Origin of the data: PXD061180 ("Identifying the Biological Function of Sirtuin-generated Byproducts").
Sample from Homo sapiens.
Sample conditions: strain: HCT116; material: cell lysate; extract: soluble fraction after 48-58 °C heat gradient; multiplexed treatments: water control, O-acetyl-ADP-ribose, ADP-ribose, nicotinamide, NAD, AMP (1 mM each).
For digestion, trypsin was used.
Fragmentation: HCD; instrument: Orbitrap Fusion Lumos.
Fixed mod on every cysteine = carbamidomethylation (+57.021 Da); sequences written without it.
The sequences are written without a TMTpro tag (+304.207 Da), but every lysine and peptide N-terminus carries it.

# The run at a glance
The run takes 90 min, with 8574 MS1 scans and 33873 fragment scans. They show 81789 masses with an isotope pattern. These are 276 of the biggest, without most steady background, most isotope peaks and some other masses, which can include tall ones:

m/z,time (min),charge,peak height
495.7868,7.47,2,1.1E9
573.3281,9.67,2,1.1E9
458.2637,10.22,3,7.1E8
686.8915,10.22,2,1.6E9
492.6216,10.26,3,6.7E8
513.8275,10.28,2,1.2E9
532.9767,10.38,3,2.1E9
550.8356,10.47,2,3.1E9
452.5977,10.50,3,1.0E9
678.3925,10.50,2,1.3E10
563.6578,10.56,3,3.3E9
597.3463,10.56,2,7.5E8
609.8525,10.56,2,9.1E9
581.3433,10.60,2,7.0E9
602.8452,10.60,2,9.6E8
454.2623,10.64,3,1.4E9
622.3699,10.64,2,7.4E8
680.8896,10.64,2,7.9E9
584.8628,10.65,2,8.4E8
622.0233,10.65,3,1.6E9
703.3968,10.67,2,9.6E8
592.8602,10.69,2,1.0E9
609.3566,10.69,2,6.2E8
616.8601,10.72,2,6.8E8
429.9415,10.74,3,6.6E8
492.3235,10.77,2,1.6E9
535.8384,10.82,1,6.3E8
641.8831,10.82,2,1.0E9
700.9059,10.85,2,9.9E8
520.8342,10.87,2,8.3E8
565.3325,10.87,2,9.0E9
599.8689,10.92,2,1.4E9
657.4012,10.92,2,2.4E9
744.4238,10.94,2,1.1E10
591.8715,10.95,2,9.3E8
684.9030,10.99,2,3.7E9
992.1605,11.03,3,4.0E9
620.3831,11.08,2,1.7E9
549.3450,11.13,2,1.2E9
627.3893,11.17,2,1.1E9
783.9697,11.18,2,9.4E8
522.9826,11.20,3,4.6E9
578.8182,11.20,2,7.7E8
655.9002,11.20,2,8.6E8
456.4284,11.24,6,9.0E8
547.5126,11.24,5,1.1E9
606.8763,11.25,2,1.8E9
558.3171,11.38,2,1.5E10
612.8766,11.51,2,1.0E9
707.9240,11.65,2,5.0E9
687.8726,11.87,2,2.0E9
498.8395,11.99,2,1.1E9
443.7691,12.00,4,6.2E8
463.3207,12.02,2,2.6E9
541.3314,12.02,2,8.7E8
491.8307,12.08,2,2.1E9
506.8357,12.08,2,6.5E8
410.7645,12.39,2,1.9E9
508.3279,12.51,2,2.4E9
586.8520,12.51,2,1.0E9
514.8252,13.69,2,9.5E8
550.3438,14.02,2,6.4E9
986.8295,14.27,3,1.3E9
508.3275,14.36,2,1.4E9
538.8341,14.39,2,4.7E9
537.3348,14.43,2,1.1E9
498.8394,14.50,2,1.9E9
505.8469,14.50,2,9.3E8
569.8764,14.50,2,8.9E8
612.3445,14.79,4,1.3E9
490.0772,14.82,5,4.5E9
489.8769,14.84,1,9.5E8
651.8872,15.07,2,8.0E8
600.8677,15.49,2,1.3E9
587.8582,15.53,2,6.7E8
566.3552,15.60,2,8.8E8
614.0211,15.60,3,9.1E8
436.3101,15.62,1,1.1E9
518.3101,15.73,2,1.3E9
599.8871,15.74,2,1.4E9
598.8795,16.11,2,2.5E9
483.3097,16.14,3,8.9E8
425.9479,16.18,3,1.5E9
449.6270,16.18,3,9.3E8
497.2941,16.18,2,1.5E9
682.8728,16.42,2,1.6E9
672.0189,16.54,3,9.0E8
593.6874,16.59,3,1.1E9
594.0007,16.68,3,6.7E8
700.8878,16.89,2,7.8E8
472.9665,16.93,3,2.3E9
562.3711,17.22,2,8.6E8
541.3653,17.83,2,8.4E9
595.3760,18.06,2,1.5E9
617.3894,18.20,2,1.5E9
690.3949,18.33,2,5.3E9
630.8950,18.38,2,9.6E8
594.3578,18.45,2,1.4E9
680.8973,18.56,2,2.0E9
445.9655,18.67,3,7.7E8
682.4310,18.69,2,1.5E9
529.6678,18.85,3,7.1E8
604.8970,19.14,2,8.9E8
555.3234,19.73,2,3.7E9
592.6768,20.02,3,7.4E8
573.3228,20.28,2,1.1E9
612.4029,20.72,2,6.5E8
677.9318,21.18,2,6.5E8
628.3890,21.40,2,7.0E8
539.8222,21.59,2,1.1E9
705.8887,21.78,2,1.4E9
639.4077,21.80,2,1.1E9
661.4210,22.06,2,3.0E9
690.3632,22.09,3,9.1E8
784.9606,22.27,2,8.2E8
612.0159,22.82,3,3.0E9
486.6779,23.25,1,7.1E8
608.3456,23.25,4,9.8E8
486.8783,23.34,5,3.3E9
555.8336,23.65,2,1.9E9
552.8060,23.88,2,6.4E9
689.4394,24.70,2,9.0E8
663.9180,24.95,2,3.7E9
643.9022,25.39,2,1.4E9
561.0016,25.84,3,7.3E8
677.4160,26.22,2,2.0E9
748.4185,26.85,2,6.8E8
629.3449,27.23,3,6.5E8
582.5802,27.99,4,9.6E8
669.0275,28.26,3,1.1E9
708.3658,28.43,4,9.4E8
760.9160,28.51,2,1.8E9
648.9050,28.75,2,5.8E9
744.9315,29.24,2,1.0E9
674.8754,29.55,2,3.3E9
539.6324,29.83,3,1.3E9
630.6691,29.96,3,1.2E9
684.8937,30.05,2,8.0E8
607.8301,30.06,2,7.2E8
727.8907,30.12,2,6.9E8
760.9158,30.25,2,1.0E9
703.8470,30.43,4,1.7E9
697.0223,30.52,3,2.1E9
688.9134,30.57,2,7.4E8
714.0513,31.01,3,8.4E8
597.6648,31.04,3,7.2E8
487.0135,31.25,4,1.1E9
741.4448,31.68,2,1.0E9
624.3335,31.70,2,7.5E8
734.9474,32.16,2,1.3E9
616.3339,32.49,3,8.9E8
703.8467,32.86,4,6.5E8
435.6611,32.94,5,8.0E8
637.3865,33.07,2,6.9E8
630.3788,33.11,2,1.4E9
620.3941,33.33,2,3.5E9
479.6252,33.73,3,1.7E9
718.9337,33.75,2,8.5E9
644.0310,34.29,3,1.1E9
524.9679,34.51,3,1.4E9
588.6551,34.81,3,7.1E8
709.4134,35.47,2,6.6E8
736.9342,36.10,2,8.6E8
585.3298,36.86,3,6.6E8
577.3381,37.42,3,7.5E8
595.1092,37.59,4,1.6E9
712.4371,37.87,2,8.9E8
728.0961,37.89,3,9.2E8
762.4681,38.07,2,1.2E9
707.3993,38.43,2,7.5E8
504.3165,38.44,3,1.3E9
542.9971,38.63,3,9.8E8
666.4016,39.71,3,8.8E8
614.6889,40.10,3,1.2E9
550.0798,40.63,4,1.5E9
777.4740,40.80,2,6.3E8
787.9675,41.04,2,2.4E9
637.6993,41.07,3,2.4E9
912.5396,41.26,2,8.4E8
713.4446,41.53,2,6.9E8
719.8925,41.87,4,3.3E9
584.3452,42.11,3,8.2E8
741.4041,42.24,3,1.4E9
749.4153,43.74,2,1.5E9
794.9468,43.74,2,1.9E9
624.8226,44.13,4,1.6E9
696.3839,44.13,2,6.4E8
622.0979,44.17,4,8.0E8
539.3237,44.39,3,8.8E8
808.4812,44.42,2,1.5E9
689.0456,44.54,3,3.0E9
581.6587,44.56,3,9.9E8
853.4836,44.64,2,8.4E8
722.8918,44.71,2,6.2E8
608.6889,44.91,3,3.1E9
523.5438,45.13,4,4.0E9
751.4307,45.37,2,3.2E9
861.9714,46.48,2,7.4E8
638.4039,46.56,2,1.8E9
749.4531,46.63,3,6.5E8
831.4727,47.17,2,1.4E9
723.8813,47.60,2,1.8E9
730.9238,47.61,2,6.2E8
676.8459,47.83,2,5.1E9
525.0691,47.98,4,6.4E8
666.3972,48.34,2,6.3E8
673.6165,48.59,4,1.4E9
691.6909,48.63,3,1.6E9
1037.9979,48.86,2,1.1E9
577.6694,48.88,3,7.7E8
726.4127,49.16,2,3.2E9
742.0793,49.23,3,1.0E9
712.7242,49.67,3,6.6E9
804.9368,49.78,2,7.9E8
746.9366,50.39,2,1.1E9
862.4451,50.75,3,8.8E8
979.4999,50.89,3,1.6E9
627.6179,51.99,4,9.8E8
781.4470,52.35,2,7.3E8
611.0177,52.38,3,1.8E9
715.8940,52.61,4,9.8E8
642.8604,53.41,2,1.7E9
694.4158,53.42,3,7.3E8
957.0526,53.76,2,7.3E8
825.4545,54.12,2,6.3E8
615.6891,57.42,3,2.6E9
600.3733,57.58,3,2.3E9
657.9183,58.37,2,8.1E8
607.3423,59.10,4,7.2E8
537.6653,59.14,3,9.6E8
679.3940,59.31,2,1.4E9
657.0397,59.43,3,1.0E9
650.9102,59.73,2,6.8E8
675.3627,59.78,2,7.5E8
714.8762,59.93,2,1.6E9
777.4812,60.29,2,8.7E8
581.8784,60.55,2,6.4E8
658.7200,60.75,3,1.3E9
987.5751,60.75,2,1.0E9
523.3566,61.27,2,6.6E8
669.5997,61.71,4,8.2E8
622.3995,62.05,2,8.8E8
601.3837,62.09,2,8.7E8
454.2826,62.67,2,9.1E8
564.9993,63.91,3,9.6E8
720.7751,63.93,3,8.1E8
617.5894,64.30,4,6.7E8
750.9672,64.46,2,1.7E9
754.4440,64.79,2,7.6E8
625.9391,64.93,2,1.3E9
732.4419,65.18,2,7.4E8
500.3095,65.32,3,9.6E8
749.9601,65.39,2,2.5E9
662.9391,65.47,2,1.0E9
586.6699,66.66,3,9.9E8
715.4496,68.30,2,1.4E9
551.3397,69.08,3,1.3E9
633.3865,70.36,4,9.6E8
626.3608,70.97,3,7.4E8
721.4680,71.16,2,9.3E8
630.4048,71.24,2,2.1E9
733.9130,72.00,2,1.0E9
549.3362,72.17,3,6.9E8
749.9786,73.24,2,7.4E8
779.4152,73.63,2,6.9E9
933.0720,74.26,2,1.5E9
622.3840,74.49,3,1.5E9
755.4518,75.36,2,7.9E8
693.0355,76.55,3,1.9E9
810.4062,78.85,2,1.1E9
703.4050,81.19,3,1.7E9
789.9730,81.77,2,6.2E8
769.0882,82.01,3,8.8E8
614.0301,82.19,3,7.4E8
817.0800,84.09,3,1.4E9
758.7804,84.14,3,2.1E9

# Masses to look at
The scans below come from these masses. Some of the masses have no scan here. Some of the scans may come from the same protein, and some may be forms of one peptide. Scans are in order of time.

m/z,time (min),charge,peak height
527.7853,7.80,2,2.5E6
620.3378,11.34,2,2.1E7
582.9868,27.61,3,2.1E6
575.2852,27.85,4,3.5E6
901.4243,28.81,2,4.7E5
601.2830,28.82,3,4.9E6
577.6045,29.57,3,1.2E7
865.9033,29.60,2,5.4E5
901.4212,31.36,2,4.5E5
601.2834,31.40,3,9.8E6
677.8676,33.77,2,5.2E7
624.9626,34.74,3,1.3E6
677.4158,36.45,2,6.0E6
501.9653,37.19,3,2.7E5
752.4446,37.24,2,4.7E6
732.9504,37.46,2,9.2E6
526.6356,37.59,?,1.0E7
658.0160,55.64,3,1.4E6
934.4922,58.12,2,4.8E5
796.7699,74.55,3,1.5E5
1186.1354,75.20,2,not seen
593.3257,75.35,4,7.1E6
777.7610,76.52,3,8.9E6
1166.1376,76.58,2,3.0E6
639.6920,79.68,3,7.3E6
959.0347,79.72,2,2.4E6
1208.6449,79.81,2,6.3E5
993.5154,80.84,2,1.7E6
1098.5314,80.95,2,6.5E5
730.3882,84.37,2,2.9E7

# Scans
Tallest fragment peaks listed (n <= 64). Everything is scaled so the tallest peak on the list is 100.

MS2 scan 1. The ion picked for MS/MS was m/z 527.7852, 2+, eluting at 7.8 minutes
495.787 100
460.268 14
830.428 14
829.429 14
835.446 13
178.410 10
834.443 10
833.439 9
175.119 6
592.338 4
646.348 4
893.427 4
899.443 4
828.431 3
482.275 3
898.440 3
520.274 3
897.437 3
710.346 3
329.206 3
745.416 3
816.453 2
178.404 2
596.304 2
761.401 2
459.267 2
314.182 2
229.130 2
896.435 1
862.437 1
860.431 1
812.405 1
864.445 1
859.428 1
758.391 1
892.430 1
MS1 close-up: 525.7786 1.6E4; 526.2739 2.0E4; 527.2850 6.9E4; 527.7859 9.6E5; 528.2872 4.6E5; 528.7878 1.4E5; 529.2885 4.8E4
Top candidate: SGM[+15.9949]NVAR
How sure: 0.90
Source protein: Pyruvate kinase PKM (PKM, P14618)
Fragment annotation: 175.12 (y1); 229.13 (y2-17); 459.27 (y4); 495.79 (precursor-64^2+); 596.30 (b3); 646.35 (b4-64); 710.35 (b4); 745.42 (b5-64); 816.45 (b6-64); 862.44 (b6-18)

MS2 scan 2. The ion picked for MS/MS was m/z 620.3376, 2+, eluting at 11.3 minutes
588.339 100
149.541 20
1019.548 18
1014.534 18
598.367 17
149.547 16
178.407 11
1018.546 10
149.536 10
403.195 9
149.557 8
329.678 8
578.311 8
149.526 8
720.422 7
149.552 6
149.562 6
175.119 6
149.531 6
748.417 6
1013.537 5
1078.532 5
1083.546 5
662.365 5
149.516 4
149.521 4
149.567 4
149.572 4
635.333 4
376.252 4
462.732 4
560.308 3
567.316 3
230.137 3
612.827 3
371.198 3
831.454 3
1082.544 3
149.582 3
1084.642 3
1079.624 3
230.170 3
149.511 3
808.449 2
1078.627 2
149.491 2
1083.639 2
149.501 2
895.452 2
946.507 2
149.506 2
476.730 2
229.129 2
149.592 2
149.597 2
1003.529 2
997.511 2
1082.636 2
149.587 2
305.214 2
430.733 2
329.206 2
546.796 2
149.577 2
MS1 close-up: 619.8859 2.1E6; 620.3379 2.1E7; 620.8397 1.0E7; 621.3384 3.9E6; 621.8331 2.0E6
Top candidate: ASDGIM[+15.9949]VAR
How sure: 0.80
Could also be: something else (prob. 0.20)
Source protein: Pyruvate kinase PKM (PKM, P14618), if the peptide is right
Fragment annotation: 175.12 (y1); 229.13 (y2-17); 305.21 (whole tag); 376.25 (b1); 578.31 (b3); 588.34 (precursor-64^2+); 598.37 (y6-64); 635.33 (b4); 662.37 (y6); 720.42 (a5); 748.42 (b5); 831.45 (b6-64); 895.45 (b6)

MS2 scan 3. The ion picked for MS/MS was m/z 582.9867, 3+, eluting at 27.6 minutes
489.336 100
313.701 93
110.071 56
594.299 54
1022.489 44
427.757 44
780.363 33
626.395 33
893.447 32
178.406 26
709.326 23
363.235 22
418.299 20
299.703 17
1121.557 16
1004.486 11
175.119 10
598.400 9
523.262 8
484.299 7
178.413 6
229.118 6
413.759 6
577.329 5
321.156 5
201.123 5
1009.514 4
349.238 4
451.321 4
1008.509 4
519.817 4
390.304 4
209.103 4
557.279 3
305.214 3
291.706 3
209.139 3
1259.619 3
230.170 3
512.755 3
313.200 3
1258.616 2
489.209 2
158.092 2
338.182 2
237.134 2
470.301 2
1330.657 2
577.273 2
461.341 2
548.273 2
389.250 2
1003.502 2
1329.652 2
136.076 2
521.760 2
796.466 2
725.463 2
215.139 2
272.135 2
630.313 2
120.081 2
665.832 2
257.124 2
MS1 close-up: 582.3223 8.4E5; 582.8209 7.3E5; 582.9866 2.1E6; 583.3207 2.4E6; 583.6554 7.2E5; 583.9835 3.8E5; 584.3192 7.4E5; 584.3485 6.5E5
Top candidate: IAHVELADAGQYR
How sure: 0.99
Source protein: Basement membrane-specific heparan sulfate proteoglycan core protein (HSPG2, P98160)
Fragment annotation: 110.07 (Imm-H); 136.08 (Imm-Y); 158.09 (y1-17); 175.12 (y1); 201.12 (internal-VE-28); 209.10 (internal-AH); 209.14 (internal-HV-28); 229.12 (internal-VE); 237.13 (internal-HV); 257.12 (internal-AGQ); 305.21 (whole tag); 313.70 (b3^2+); 321.16 (y2-17); 338.18 (y2); 363.24 (b4^2+); 390.30 (a1); 418.30 (b1); 427.76 (b5^2+); 461.34 (a2); 484.30 (b6^2+); 489.34 (b2); 519.82 (b7^2+); 523.26 (y4); 577.27 (y5-17); 577.33 (b8^2+); 594.30 (y5); 598.40 (a3); 626.40 (b3); 709.33 (y6); 725.46 (b4); 780.36 (y7); 893.45 (y8); 1004.49 (y9-18); 1022.49 (y9); 1121.56 (y10); 1258.62 (y11); 1259.62 (y11 M+1); 1329.65 (y12); 1330.66 (y12 M+1)

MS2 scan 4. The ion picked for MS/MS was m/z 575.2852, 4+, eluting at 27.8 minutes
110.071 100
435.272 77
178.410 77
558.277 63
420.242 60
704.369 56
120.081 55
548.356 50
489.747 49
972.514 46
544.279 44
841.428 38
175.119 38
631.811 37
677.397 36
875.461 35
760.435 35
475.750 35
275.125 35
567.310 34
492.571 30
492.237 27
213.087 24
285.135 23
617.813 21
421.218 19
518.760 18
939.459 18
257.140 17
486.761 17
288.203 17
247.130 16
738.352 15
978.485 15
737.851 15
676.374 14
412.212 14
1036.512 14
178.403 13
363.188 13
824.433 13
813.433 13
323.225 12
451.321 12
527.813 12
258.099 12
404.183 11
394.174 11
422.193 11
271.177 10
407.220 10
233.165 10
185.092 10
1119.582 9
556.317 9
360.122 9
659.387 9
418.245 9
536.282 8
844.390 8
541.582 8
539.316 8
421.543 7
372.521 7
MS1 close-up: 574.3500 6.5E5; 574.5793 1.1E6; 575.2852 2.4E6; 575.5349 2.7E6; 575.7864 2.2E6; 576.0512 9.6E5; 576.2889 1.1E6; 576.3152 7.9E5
Top candidate: DFHHHHFPDM[+15.9949]EIFLR
How sure: 0.99
Source protein: Carboxypeptidase D (CPD, O75976)
Fragment annotation: 110.07 (Imm-H); 120.08 (Imm-F); 175.12 (y1); 185.09 (internal-PD-28); 213.09 (internal-PD); 247.13 (internal-HH-28); 257.14 (internal-FH-28); 271.18 (y2-17); 275.13 (internal-HH); 285.14 (internal-FH); 288.20 (y2); 360.12 (internal-PDM[+15.9949]); 372.52 (b6^3+); 412.21 (b4-18^2+); 418.25 (y3-17); 420.24 (b1); 421.22 (b4^2+); 421.54 (b7^3+); 422.19 (internal-FHH); 435.27 (y3); 486.76 (y8-64^2+); 489.75 (b5^2+); 492.24 (b9^3+); 492.57 (b9^3+ M+1); 518.76 (y8^2+); 539.32 (a2); 548.36 (y4); 558.28 (b6^2+); 567.31 (b2); 631.81 (b7^2+); 659.39 (y5-18); 676.37 (a3); 677.40 (y5); 704.37 (b3); 737.85 (b9^2+); 738.35 (b9^2+ M+1); 760.44 (y6-64); 813.43 (a4); 824.43 (y6); 841.43 (b4); 875.46 (y7-64); 939.46 (y7); 972.51 (y8-64); 978.49 (b5); 1036.51 (y8); 1119.58 (y9-64)

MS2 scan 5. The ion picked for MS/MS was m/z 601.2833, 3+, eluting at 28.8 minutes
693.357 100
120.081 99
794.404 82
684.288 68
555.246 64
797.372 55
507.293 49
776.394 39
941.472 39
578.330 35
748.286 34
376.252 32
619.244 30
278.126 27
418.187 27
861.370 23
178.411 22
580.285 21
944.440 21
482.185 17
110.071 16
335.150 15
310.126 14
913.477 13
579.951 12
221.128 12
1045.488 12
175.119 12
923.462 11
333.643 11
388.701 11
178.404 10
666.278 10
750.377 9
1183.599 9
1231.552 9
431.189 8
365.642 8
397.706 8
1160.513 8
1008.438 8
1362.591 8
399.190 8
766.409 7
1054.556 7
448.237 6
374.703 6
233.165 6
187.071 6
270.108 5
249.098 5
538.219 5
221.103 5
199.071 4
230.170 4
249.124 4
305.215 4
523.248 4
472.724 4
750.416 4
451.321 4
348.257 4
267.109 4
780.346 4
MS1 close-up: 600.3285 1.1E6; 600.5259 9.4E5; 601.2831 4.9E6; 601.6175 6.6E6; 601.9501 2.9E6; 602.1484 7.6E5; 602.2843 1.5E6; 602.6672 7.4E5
Top candidate: AMADTFLEHM[+15.9949]CR
How sure: 0.99
Source protein: Pyruvate kinase PKM (PKM, P14618)
Fragment annotation: 110.07 (Imm-H); 120.08 (Imm-F); 175.12 (y1); 187.07 (internal-AD); 221.13 (internal-TF-28); 249.10 (internal-EH-18); 249.12 (internal-TF); 267.11 (internal-EH); 278.13 (y4-64^2+); 305.22 (whole tag); 310.13 (y4^2+); 335.15 (y2); 348.26 (a1); 365.64 (y5-18^2+); 376.25 (b1); 399.19 (y6-64^2+); 418.19 (y3-64); 431.19 (y6^2+); 482.19 (y3); 507.29 (b2); 523.25 (y8-64^2+); 555.25 (y8^2+); 578.33 (b3); 579.95 (precursor-64^3+); 580.29 (precursor-64^3+ M+1); 619.24 (y4); 684.29 (y5-64); 693.36 (b4); 748.29 (y5); 766.41 (a5); 776.39 (b5-18); 794.40 (b5); 797.37 (y6-64); 861.37 (y6); 913.48 (a6); 923.46 (b6-18); 941.47 (b6); 944.44 (y7-64); 1008.44 (y7); 1045.49 (y8-64); 1054.56 (b7); 1160.51 (y9-64); 1183.60 (b8); 1231.55 (y10-64); 1362.59 (y11-64)

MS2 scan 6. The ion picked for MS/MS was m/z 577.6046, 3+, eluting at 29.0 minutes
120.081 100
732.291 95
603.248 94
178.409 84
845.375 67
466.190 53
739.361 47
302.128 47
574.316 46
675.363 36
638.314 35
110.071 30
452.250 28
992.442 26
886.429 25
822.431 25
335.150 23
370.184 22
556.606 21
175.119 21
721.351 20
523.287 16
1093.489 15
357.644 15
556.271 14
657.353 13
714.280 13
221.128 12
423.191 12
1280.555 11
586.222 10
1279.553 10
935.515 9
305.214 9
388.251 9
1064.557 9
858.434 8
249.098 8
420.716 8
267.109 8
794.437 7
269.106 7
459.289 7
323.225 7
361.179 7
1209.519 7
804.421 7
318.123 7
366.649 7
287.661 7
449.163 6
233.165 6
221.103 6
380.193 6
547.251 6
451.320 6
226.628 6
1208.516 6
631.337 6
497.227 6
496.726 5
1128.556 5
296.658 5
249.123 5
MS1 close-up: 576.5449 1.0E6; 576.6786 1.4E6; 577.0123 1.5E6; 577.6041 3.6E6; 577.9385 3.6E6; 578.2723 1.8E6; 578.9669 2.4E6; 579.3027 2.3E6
Top candidate: M[+15.9949]ADTFLEHMCR
How sure: 0.99
Source protein: Pyruvate kinase PKM (PKM, P14618)
Fragment annotation: 110.07 (Imm-H); 120.08 (Imm-F); 175.12 (y1); 221.13 (internal-TF-28); 249.10 (internal-EH-18); 249.12 (internal-TF); 267.11 (internal-EH); 269.11 (internal-HM); 302.13 (y4^2+); 305.21 (whole tag); 318.12 (y2-17); 335.15 (y2); 357.64 (y5-18^2+); 366.65 (y5^2+); 380.19 (internal-LEH); 423.19 (y6^2+); 449.16 (y3-17); 452.25 (b1); 459.29 (b2-64); 466.19 (y3); 496.73 (y7^2+); 497.23 (y7^2+ M+1); 523.29 (b2); 547.25 (y8^2+); 556.27 (precursor-64^3+); 556.61 (precursor-64^3+ M+1); 574.32 (b3-64); 586.22 (y4-17); 603.25 (y4); 638.31 (b3); 675.36 (b4-64); 714.28 (y5-18); 721.35 (b4-18); 732.29 (y5); 739.36 (b4); 822.43 (b5-64); 845.38 (y6); 858.43 (a5); 886.43 (b5); 935.52 (b6-64); 992.44 (y7); 1064.56 (b7-64); 1093.49 (y8); 1128.56 (b7); 1208.52 (y9); 1209.52 (y9 M+1); 1279.55 (y10); 1280.56 (y10 M+1)

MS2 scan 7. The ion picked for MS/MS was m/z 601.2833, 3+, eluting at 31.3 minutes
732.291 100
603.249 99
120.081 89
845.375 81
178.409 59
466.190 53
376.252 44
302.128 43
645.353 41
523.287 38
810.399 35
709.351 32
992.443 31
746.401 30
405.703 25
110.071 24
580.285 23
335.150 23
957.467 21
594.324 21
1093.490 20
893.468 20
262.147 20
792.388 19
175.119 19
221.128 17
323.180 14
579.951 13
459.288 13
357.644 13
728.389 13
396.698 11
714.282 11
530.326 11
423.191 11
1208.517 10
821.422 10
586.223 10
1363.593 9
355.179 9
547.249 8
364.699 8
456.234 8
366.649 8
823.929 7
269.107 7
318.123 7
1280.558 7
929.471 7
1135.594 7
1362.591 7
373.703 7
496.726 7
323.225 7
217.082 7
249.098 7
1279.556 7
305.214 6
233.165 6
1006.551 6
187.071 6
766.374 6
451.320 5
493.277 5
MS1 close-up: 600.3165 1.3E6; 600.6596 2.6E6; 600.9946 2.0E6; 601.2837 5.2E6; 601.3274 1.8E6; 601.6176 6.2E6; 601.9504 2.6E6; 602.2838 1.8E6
Same precursor as scan 5, but 2 min later. A modification may sit on another residue here, which would move the fragments between the two sites. The peaks in common include scan 5's b1, y1 and y2.
Top candidate: AM[+15.9949]ADTFLEHMCR
How sure: 0.99
Source protein: Pyruvate kinase PKM (PKM, P14618)
Fragment annotation: 110.07 (Imm-H); 120.08 (Imm-F); 175.12 (y1); 187.07 (internal-AD); 217.08 (internal-DT); 269.11 (internal-HM); 302.13 (y4^2+); 305.21 (whole tag); 318.12 (y2-17); 335.15 (y2); 357.64 (y5-18^2+); 366.65 (y5^2+); 376.25 (b1); 423.19 (y6^2+); 459.29 (b2-64); 466.19 (y3); 496.73 (y7^2+); 523.29 (b2); 530.33 (b3-64); 547.25 (y8^2+); 579.95 (precursor-64^3+); 580.29 (precursor-64^3+ M+1); 586.22 (y4-17); 594.32 (b3); 603.25 (y4); 645.35 (b4-64); 709.35 (b4); 714.28 (y5-18); 732.29 (y5); 746.40 (b5-64); 792.39 (b5-18); 810.40 (b5); 845.38 (y6); 893.47 (b6-64); 929.47 (a6); 957.47 (b6); 992.44 (y7); 1006.55 (b7-64); 1093.49 (y8); 1135.59 (b8-64); 1208.52 (y9); 1279.56 (y10); 1280.56 (y10 M+1); 1362.59 (y11-64); 1363.59 (y11-64 M+1)

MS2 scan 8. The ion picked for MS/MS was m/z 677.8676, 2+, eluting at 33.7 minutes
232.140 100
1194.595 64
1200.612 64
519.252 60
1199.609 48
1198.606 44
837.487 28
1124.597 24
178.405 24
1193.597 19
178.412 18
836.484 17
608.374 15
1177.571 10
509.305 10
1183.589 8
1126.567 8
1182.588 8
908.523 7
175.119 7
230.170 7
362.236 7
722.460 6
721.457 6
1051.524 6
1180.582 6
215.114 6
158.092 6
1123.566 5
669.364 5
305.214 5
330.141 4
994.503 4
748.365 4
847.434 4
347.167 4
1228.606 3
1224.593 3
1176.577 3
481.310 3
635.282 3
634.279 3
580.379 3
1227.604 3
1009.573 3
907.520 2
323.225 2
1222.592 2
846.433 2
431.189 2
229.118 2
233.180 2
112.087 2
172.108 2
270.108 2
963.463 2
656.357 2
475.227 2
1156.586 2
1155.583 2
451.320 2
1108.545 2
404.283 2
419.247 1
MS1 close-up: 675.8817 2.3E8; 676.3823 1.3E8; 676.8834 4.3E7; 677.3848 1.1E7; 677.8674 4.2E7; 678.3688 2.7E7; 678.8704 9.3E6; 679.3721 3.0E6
Top candidate: GFVLDATDGR
How sure: 0.99
Source protein: Carboxypeptidase D (CPD, O75976)
Fragment annotation: 112.09 (Imm-R-17); 158.09 (y1-17); 175.12 (y1); 215.11 (y2-17); 232.14 (y2); 305.21 (whole tag); 330.14 (y3-17); 347.17 (y3); 362.24 (b1); 431.19 (y4-17); 481.31 (a2); 509.31 (b2); 519.25 (y5); 580.38 (a3); 608.37 (b3); 634.28 (y6); 721.46 (b4); 836.48 (b5); 846.43 (y8); 907.52 (b6)

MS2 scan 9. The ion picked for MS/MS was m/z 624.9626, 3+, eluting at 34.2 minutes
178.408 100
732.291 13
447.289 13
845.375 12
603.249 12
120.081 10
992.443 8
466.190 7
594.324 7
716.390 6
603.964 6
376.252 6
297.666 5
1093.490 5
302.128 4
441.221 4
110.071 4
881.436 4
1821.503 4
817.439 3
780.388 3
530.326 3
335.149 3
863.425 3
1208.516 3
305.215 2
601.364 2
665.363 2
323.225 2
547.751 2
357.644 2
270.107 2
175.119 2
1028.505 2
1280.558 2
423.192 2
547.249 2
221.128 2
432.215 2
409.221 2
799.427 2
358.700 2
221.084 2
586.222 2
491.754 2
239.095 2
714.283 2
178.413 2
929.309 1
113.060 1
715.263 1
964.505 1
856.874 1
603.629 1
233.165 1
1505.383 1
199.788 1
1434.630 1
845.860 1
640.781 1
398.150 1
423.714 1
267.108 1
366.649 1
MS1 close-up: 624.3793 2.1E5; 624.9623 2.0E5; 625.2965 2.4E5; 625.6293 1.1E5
Compared with scan 5, this peptide measures about 71.04 Da heavier. The peaks in common include that scan's b1, y1 and y2.
Top candidate: AAM[+15.9949]ADTFLEHMCR
How sure: 0.99
Source protein: Pyruvate kinase PKM (PKM, P14618)
Fragment annotation: 110.07 (Imm-H); 120.08 (Imm-F); 175.12 (y1); 267.11 (internal-EH); 302.13 (y4^2+); 305.22 (whole tag); 335.15 (y2); 357.64 (y5-18^2+); 366.65 (y5^2+); 376.25 (b1); 398.15 (internal-EHM); 423.19 (y6^2+); 447.29 (b2); 466.19 (y3); 530.33 (b3-64); 547.25 (y8^2+); 547.75 (y8^2+ M+1); 586.22 (y4-17); 594.32 (b3); 601.36 (b4-64); 603.25 (y4); 603.63 (precursor-64^3+); 665.36 (b4); 714.28 (y5-18); 715.26 (y5-17); 716.39 (b5-64); 732.29 (y5); 780.39 (b5); 817.44 (b6-64); 845.38 (y6); 863.43 (b6-18); 881.44 (b6); 964.51 (b7-64); 992.44 (y7); 1028.51 (b7); 1093.49 (y8); 1208.52 (y9)

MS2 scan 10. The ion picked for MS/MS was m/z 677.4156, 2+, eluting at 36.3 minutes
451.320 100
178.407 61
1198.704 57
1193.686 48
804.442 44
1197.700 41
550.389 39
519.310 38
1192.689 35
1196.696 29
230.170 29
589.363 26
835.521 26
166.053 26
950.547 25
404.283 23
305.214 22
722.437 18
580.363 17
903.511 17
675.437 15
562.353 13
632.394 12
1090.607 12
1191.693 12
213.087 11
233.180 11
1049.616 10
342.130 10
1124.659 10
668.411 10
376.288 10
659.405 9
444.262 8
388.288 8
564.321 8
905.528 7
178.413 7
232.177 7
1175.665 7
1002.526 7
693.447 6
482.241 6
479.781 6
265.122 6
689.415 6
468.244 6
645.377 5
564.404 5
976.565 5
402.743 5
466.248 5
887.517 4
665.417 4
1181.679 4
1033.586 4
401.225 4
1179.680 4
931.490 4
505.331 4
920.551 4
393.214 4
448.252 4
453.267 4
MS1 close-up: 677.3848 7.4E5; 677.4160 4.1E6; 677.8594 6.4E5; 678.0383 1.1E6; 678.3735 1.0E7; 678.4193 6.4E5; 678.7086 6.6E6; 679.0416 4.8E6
Top candidate: VDLGDVK
How sure: 0.95
Source protein: F-box only protein 30 (FBXO30, Q8TB52)
Fragment annotation: 305.21 (whole tag); 376.29 (a1); 404.28 (b1); 451.32 (y1); 519.31 (b2); 550.39 (y2); 632.39 (b3); 665.42 (y3); 668.41 (precursor-18^2+); 689.42 (b4); 722.44 (y4); 804.44 (b5); 835.52 (y5); 903.51 (b6); 950.55 (y6)

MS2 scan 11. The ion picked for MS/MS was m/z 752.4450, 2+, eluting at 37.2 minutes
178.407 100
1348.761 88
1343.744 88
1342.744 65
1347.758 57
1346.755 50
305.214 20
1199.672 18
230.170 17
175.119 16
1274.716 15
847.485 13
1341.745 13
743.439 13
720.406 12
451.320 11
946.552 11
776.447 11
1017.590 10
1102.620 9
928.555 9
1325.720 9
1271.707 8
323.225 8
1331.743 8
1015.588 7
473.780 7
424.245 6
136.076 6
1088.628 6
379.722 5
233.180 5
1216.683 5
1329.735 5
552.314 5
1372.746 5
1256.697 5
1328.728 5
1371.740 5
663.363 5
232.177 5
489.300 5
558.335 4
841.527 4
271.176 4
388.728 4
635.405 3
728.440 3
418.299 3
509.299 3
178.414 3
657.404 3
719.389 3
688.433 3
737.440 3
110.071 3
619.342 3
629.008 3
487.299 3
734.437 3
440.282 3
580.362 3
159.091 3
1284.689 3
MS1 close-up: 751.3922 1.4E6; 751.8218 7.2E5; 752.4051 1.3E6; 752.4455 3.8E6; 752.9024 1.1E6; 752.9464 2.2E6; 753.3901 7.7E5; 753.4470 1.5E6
Top candidate: PSSSLAVAAQLR
How sure: 0.99
Source protein: F-box only protein 30 (FBXO30, Q8TB52)
Fragment annotation: 175.12 (y1); 271.18 (y2-17); 305.21 (whole tag); 487.30 (y4); 489.30 (b2); 558.34 (y5); 657.40 (y6); 663.36 (b4); 728.44 (y7); 743.44 (precursor-18^2+); 776.45 (b5); 841.53 (y8); 847.49 (b6); 928.56 (y9); 946.55 (b7); 1015.59 (y10); 1017.59 (b8); 1088.63 (b9); 1102.62 (y11); 1216.68 (b10)

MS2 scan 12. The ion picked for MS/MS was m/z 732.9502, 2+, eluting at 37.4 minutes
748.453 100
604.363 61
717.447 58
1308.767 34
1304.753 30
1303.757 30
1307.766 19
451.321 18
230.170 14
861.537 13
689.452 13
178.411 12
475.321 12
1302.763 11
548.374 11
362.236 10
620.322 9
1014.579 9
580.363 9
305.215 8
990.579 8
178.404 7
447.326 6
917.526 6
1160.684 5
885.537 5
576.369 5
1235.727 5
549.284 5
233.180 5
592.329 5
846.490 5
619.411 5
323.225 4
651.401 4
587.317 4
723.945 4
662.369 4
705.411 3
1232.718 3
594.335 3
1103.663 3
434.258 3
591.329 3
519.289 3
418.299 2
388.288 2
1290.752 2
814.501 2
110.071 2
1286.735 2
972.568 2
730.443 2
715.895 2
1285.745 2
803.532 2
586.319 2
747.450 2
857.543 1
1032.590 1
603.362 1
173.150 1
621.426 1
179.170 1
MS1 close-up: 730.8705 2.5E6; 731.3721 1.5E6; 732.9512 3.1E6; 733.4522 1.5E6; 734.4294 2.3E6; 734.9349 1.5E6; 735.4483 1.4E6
Top candidate: GIEIPAEK
How sure: 0.99
Source protein: Pyruvate kinase PKM (PKM, P14618) (or a close relative)
Fragment annotation: 305.22 (whole tag); 362.24 (b1); 447.33 (a2); 451.32 (y1); 475.32 (b2); 576.37 (a3); 580.36 (y2); 604.36 (b3); 651.40 (y3); 689.45 (a4); 717.45 (b4); 723.95 (precursor-18^2+); 730.44 (y4-18); 748.45 (y4); 814.50 (b5); 857.54 (a6); 861.54 (y5); 885.54 (b6); 972.57 (y6-18); 990.58 (y6); 1014.58 (b7); 1103.66 (y7)

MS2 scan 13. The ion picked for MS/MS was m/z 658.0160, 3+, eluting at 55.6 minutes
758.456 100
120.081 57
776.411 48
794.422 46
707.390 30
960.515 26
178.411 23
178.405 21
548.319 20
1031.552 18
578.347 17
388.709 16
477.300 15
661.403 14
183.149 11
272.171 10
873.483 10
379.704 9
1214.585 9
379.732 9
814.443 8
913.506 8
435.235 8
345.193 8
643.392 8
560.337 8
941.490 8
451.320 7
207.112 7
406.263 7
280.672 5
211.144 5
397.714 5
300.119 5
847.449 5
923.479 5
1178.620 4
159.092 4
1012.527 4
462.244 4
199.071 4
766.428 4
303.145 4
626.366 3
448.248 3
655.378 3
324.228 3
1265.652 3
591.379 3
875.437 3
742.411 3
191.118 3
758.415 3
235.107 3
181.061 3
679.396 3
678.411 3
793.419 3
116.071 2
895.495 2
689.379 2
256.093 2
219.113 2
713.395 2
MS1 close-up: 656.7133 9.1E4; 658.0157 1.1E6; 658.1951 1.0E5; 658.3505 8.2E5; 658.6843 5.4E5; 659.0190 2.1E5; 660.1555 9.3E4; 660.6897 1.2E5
Top candidate: TATESFASDPILYRP
How sure: 0.99
Source protein: Pyruvate kinase PKM (PKM, P14618)
Fragment annotation: 116.07 (y1); 120.08 (Imm-F); 183.15 (internal-PI-28); 191.12 (internal-FA-28); 207.11 (internal-SF-28); 211.14 (internal-PI); 219.11 (internal-FA); 235.11 (internal-SF); 272.17 (y2); 300.12 (internal-SDP); 324.23 (internal-PIL); 379.73 (y6^2+); 406.26 (b1); 435.24 (y3); 477.30 (b2); 548.32 (y4); 560.34 (b3-18); 578.35 (b3); 643.39 (internal-PILYR); 661.40 (y5); 679.40 (a4); 689.38 (b4-18); 707.39 (b4); 758.46 (y6); 766.43 (a5); 776.41 (b5-18); 794.42 (b5); 873.48 (y7); 923.48 (b6-18); 941.49 (b6); 960.52 (y8); 1012.53 (b7); 1031.55 (y9); 1178.62 (y10); 1214.59 (b9); 1265.65 (y11)

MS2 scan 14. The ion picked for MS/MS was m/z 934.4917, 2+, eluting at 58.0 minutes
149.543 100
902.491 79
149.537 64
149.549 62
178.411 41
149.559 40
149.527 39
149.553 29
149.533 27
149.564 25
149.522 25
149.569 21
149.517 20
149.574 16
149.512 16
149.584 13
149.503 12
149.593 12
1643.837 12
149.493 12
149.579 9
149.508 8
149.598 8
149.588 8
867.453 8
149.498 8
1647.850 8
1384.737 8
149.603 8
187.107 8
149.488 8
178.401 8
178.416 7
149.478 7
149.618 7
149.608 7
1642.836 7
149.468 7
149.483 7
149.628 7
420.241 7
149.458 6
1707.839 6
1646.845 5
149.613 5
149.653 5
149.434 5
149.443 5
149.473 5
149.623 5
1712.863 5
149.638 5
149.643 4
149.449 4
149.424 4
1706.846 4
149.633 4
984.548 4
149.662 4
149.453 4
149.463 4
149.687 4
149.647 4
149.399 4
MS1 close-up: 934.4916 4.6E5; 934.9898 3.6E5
Top candidate: DLSAENGLESLM[+15.9949]LR
How sure: 0.60
Could also be: something else (prob. 0.40)
Source protein: Carboxypeptidase D (CPD, O75976), if the peptide is right
Fragment annotation: 420.24 (b1); 902.49 (precursor-64^2+); 984.55 (y9-64); 1384.74 (y13-64)

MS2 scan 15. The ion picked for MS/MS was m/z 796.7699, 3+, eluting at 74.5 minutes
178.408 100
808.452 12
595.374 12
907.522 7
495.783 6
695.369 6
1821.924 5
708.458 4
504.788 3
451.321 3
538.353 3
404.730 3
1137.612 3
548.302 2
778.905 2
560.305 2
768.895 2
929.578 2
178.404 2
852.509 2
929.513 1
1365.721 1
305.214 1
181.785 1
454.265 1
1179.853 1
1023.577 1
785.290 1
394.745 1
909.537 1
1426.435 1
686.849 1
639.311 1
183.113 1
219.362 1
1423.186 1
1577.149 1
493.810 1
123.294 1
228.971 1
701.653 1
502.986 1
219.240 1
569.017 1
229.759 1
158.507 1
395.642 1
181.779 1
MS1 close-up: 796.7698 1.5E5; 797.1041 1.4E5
Top candidate: GADFLVTEVENGGSLGSK
How sure: 0.99
Source protein: Pyruvate kinase PKM (PKM, P14618)
Fragment annotation: 305.21 (whole tag); 451.32 (y1); 538.35 (y2); 548.30 (b3); 595.37 (y3); 695.37 (b4); 708.46 (y4); 808.45 (b5); 852.51 (y6); 907.52 (b6); 909.54 (y7); 1023.58 (y8); 1137.61 (b8); 1365.72 (b10)

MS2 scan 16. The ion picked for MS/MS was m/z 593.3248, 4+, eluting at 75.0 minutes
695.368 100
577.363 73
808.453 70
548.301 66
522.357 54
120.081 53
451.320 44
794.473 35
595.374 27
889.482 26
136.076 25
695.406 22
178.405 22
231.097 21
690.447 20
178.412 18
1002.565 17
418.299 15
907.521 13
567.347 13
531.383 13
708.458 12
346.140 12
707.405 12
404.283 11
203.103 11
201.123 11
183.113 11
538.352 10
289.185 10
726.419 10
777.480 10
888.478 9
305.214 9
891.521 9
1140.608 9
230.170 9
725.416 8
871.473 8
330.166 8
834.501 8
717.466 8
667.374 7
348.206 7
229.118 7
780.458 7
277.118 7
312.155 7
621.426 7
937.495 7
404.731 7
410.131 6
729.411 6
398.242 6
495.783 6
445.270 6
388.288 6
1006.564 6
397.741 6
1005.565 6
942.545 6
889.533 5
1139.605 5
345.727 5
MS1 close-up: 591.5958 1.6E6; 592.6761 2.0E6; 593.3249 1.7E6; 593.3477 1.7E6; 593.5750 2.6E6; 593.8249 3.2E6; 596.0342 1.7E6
Top candidate: unknown

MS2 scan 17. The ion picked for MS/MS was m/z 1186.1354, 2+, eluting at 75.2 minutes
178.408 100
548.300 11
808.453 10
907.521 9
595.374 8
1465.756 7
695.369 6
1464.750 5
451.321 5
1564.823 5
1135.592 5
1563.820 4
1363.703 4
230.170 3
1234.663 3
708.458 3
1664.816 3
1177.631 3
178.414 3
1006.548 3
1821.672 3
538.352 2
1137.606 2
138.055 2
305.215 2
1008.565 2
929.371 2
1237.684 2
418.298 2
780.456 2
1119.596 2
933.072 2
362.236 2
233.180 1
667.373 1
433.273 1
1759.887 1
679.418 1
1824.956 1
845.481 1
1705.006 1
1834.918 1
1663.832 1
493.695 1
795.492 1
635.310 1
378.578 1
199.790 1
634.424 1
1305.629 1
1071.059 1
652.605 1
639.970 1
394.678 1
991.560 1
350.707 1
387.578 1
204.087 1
Against scan 15, this peptide measures about 17.03 Da lighter. The peaks in common include that scan's b4, b5, b6, b8, y1, y2, y3 and y4. Moved by the same mass: that scan's y8 to 1006.55.
Top candidate: GADFLVTEVEN[-17.0265]GGSLGSK
How sure: 0.70
Could also be: something else (prob. 0.30)
Source protein: Pyruvate kinase PKM (PKM, P14618), if the peptide is right
Fragment annotation: 305.22 (whole tag); 362.24 (b1); 433.27 (b2); 451.32 (y1); 538.35 (y2); 548.30 (b3); 595.37 (y3); 667.37 (a4); 695.37 (b4); 708.46 (y4); 780.46 (a5); 795.49 (y5); 808.45 (b5); 907.52 (b6); 1006.55 (y8); 1008.57 (b7); 1119.60 (b8-18); 1135.59 (y9); 1137.61 (b8); 1177.63 (precursor-17^2+); 1234.66 (y10); 1363.70 (y11); 1464.75 (y12); 1465.76 (y12 M+1); 1563.82 (y13); 1564.82 (y13 M+1); 1759.89 (b15-17)

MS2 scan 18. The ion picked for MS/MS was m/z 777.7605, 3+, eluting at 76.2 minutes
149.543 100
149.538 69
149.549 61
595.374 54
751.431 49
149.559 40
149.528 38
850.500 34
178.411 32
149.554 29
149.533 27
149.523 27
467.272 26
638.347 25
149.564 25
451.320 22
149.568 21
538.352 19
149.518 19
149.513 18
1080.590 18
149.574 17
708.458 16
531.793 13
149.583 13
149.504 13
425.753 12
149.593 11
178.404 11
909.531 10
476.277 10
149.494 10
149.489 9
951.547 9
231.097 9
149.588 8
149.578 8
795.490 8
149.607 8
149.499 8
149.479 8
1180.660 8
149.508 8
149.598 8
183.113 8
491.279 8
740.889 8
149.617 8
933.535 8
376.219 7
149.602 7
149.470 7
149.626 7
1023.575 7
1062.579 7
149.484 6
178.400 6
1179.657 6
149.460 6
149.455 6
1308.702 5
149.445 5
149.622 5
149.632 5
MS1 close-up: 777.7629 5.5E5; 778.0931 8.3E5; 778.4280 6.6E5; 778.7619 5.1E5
Compared with scan 15, the neutral mass is about 57.03 Da lighter. Recurring here: that scan's y1, y2, y3, y4, y7 and y8. Moved by the same mass: scan 15's b3 to 491.28 (b2 here), b4 to 638.35 (b3 here), b5 to 751.43 (b4 here), b6 to 850.50 (b5 here), b8 to 1080.59 (b7 here).
Top candidate: ADFLVTEVENGGSLGSK
How sure: 0.99
Source protein: Pyruvate kinase PKM (PKM, P14618)
Fragment annotation: 451.32 (y1); 491.28 (b2); 538.35 (y2); 595.37 (y3); 638.35 (b3); 708.46 (y4); 751.43 (b4); 795.49 (y5); 850.50 (b5); 909.53 (y7); 933.54 (b6-18); 951.55 (b6); 1023.58 (y8); 1062.58 (b7-18); 1080.59 (b7); 1179.66 (b8); 1180.66 (b8 M+1); 1308.70 (b9)

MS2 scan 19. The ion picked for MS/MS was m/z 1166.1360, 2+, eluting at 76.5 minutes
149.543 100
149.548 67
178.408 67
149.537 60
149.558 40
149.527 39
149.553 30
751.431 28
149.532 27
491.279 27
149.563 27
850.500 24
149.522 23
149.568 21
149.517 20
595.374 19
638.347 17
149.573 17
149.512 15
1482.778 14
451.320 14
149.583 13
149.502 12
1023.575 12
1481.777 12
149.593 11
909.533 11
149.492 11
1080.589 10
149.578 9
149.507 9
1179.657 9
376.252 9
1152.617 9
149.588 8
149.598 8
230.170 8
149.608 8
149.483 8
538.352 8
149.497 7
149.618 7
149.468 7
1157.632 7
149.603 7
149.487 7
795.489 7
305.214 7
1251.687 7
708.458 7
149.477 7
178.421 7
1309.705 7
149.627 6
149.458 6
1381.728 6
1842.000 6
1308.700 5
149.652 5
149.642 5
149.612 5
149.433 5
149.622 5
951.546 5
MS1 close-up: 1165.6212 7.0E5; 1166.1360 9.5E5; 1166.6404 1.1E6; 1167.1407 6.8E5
Same neutral mass as scan 18, in a different charge state and at about the same time. Recurring here: that scan's b9, y1, y2, y3, y4, y5, y7 and y8.
Top candidate: ADFLVTEVENGGSLGSK
How sure: 0.99
Source protein: Pyruvate kinase PKM (PKM, P14618)
Fragment annotation: 305.21 (whole tag); 376.25 (b1); 451.32 (y1); 491.28 (b2); 538.35 (y2); 595.37 (y3); 638.35 (b3); 708.46 (y4); 751.43 (b4); 795.49 (y5); 850.50 (b5); 909.53 (y7); 951.55 (b6); 1023.58 (y8); 1080.59 (b7); 1152.62 (y9); 1157.63 (precursor-17^2+); 1179.66 (b8); 1251.69 (y10); 1308.70 (b9); 1309.71 (b9 M+1); 1481.78 (y12); 1482.78 (y12 M+1)

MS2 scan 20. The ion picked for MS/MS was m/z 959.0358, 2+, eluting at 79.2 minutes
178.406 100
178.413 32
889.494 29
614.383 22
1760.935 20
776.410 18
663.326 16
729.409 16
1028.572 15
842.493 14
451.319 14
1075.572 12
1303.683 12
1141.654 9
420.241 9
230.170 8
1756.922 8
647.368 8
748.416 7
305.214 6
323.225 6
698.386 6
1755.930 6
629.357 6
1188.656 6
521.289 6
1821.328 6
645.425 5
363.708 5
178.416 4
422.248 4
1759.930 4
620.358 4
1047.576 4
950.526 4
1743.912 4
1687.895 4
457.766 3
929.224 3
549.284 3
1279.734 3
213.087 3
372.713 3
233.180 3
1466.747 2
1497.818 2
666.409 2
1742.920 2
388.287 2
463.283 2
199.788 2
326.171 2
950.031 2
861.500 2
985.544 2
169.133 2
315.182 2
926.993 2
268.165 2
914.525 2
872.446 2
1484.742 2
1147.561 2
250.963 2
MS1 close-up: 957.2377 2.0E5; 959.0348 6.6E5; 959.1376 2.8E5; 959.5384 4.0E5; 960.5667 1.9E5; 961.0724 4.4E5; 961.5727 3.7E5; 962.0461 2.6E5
Top candidate: DENILWLDYK
How sure: 0.99
Source protein: Pyruvate kinase PKM (PKM, P14618)
Fragment annotation: 305.21 (whole tag); 420.24 (b1); 451.32 (y1); 521.29 (a2); 549.28 (b2); 614.38 (y2); 663.33 (b3); 729.41 (y3); 748.42 (a4); 776.41 (b4); 842.49 (y4); 861.50 (a5); 889.49 (b5); 950.03 (precursor-18^2+); 950.53 (precursor-17^2+); 1028.57 (y5); 1047.58 (a6); 1075.57 (b6); 1141.65 (y6); 1188.66 (b7); 1303.68 (b8); 1466.75 (b9); 1497.82 (y9)

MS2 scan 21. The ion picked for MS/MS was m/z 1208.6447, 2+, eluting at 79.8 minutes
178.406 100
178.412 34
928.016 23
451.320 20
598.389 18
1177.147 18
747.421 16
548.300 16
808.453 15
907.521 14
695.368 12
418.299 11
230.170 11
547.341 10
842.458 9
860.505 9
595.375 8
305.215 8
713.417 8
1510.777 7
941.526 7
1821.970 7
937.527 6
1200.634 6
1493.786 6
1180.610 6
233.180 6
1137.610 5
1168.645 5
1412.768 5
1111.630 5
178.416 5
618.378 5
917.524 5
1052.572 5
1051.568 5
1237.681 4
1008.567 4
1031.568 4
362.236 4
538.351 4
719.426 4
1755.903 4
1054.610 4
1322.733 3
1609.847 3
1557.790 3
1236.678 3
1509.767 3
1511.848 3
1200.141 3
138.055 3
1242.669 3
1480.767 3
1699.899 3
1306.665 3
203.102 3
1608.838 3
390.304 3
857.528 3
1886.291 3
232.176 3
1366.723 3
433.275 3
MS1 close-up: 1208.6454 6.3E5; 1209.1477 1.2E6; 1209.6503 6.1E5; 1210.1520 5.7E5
Compared with scan 15, the neutral mass is about 27.99 Da heavier. Recurring here: that scan's b3, b4, b5, b6, b8, y1, y2 and y3. Shifted by that mass: scan 15's y7 to 937.53, y8 to 1051.57.
Top candidate: GADFLVTEVENGGS[+27.9949]LGSK
How sure: 0.85
Could also be: something else (prob. 0.15)
Source protein: Pyruvate kinase PKM (PKM, P14618)
Fragment annotation: 305.22 (whole tag); 362.24 (b1); 433.28 (b2); 451.32 (y1); 538.35 (y2); 548.30 (b3); 595.38 (y3); 695.37 (b4); 808.45 (b5); 907.52 (b6); 937.53 (y7); 1008.57 (b7); 1051.57 (y8); 1052.57 (y8 M+1); 1137.61 (b8); 1180.61 (y9); 1200.14 (precursor-17^2+); 1200.63 (precursor-17^2+ M+1); 1236.68 (b9); 1237.68 (b9 M+1); 1509.77 (y12); 1608.84 (y13); 1609.85 (y13 M+1)

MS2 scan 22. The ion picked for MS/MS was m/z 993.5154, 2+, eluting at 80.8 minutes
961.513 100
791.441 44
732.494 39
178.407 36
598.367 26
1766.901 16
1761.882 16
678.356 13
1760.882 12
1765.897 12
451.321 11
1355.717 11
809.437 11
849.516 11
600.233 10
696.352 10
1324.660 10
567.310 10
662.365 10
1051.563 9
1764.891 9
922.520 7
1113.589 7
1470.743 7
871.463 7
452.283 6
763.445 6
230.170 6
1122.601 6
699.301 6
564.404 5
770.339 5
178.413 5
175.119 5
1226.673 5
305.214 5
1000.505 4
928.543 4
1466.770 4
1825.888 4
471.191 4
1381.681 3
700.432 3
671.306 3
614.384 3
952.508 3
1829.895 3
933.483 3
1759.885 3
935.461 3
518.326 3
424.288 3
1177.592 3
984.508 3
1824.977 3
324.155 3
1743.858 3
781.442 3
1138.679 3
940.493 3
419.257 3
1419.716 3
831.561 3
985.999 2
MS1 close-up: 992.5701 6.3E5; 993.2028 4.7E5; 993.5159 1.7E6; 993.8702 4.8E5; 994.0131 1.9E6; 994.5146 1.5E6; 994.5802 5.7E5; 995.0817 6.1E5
Top candidate: FDEILEASDGIM[+15.9949]VAR
How sure: 0.99
Source protein: Pyruvate kinase PKM (PKM, P14618)
Fragment annotation: 175.12 (y1); 305.21 (whole tag); 424.29 (a1); 452.28 (b1); 567.31 (b2); 598.37 (y6-64); 662.37 (y6); 696.35 (b3); 781.44 (a4); 809.44 (b4); 871.46 (y9-64); 922.52 (b5); 935.46 (y9); 961.51 (precursor-64^2+); 984.51 (precursor-18^2+); 1000.51 (y10-64); 1051.56 (b6); 1113.59 (y11-64); 1122.60 (b7); 1177.59 (y11); 1226.67 (y12-64); 1324.66 (b9); 1355.72 (y13-64); 1381.68 (b10); 1419.72 (y13); 1470.74 (y14-64)

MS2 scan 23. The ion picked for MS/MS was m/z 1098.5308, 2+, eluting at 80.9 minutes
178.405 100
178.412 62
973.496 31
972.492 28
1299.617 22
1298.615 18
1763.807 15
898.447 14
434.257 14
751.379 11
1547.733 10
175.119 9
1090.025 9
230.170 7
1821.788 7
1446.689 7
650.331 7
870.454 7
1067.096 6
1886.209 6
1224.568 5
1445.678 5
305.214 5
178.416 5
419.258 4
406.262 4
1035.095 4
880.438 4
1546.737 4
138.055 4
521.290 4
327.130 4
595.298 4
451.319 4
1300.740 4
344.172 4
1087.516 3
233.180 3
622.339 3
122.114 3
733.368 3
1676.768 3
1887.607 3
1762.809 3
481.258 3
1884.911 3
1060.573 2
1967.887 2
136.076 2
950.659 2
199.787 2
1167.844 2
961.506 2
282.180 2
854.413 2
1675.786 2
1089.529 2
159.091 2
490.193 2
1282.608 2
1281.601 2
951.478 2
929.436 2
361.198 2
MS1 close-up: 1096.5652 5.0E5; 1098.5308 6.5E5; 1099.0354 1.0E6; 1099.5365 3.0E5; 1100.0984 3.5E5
Top candidate: ESETFPNDYTLSFWR
How sure: 0.99
Source protein: 1-phosphatidylinositol 4,5-bisphosphate phosphodiesterase gamma-2 (PLCG2, P16885)
Fragment annotation: 136.08 (Imm-Y); 159.09 (Imm-W); 175.12 (y1); 305.21 (whole tag); 327.13 (internal-PND); 344.17 (y2-17); 361.20 (y2); 406.26 (a1); 434.26 (b1); 490.19 (internal-PNDY); 521.29 (b2); 595.30 (y4); 622.34 (a3); 650.33 (b3); 733.37 (b4-18); 751.38 (b4); 870.45 (a5); 880.44 (b5-18); 898.45 (b5); 972.49 (y7); 973.50 (y7 M+1); 1087.52 (y8); 1089.53 (precursor-18^2+); 1090.03 (precursor-17^2+); 1224.57 (b8); 1298.62 (y10); 1299.62 (y10 M+1); 1445.68 (y11); 1446.69 (y11 M+1); 1546.74 (y12); 1675.79 (y13); 1762.81 (y14)

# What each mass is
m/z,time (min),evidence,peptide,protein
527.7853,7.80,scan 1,SGM[+15.9949]NVAR,PKM
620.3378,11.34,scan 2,ASDGIM[+15.9949]VAR (uncertain),"PKM, if the peptide is right"
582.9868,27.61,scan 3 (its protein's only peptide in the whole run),IAHVELADAGQYR,HSPG2 (rests on one peptide)
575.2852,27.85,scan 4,DFHHHHFPDM[+15.9949]EIFLR,CPD
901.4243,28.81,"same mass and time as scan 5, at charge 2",AMADTFLEHM[+15.9949]CR,PKM
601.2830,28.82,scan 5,AMADTFLEHM[+15.9949]CR,PKM
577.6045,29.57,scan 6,M[+15.9949]ADTFLEHMCR,PKM
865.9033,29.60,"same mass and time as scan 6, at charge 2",M[+15.9949]ADTFLEHMCR,PKM
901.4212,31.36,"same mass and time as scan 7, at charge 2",AM[+15.9949]ADTFLEHMCR,PKM
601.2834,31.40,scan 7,AM[+15.9949]ADTFLEHMCR,PKM
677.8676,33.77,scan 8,GFVLDATDGR,CPD
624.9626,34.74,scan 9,AAM[+15.9949]ADTFLEHMCR,PKM
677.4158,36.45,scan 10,VDLGDVK,FBXO30
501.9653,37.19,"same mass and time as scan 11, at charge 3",PSSSLAVAAQLR,FBXO30
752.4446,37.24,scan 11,PSSSLAVAAQLR,FBXO30
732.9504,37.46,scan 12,GIEIPAEK,PKM (or a close relative)
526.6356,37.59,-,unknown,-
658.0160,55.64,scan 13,TATESFASDPILYRP,PKM
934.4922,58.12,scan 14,DLSAENGLESLM[+15.9949]LR (uncertain),"CPD, if the peptide is right"
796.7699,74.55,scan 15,GADFLVTEVENGGSLGSK,PKM
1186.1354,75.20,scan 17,GADFLVTEVEN[-17.0265]GGSLGSK (uncertain),"PKM, if the peptide is right"
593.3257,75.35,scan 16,unknown,-
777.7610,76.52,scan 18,ADFLVTEVENGGSLGSK,PKM
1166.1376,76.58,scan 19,ADFLVTEVENGGSLGSK,PKM
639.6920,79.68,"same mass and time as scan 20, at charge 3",DENILWLDYK,PKM
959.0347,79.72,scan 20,DENILWLDYK,PKM
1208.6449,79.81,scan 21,GADFLVTEVENGGS[+27.9949]LGSK,PKM
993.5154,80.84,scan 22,FDEILEASDGIM[+15.9949]VAR,PKM
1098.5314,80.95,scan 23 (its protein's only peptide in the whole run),ESETFPNDYTLSFWR,PLCG2 (rests on one peptide)
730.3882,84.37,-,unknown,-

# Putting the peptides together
- Scans 1, 5, 6, 7, 9, 12, 13, 15, 18, 19, 20, 21 and 22: 10 peptides of Pyruvate kinase PKM (PKM, P14618). These scans cover residues 20-32, 67-73, 93-107, 153-162, 189-206, 280-294 and 298-305 of its 531 residues. 1 of the peptides could also come from a close relative. Scans 2 and 17 may belong here too.
- Scans 4 and 8: 2 peptides of Carboxypeptidase D (CPD, O75976). These scans cover residues 500-514 and 798-807 of its 1380 residues. Scan 14 may belong here too.
- Scans 10 and 11: 2 peptides of F-box only protein 30 (FBXO30, Q8TB52). These scans cover residues 327-338 and 370-376 of its 745 residues.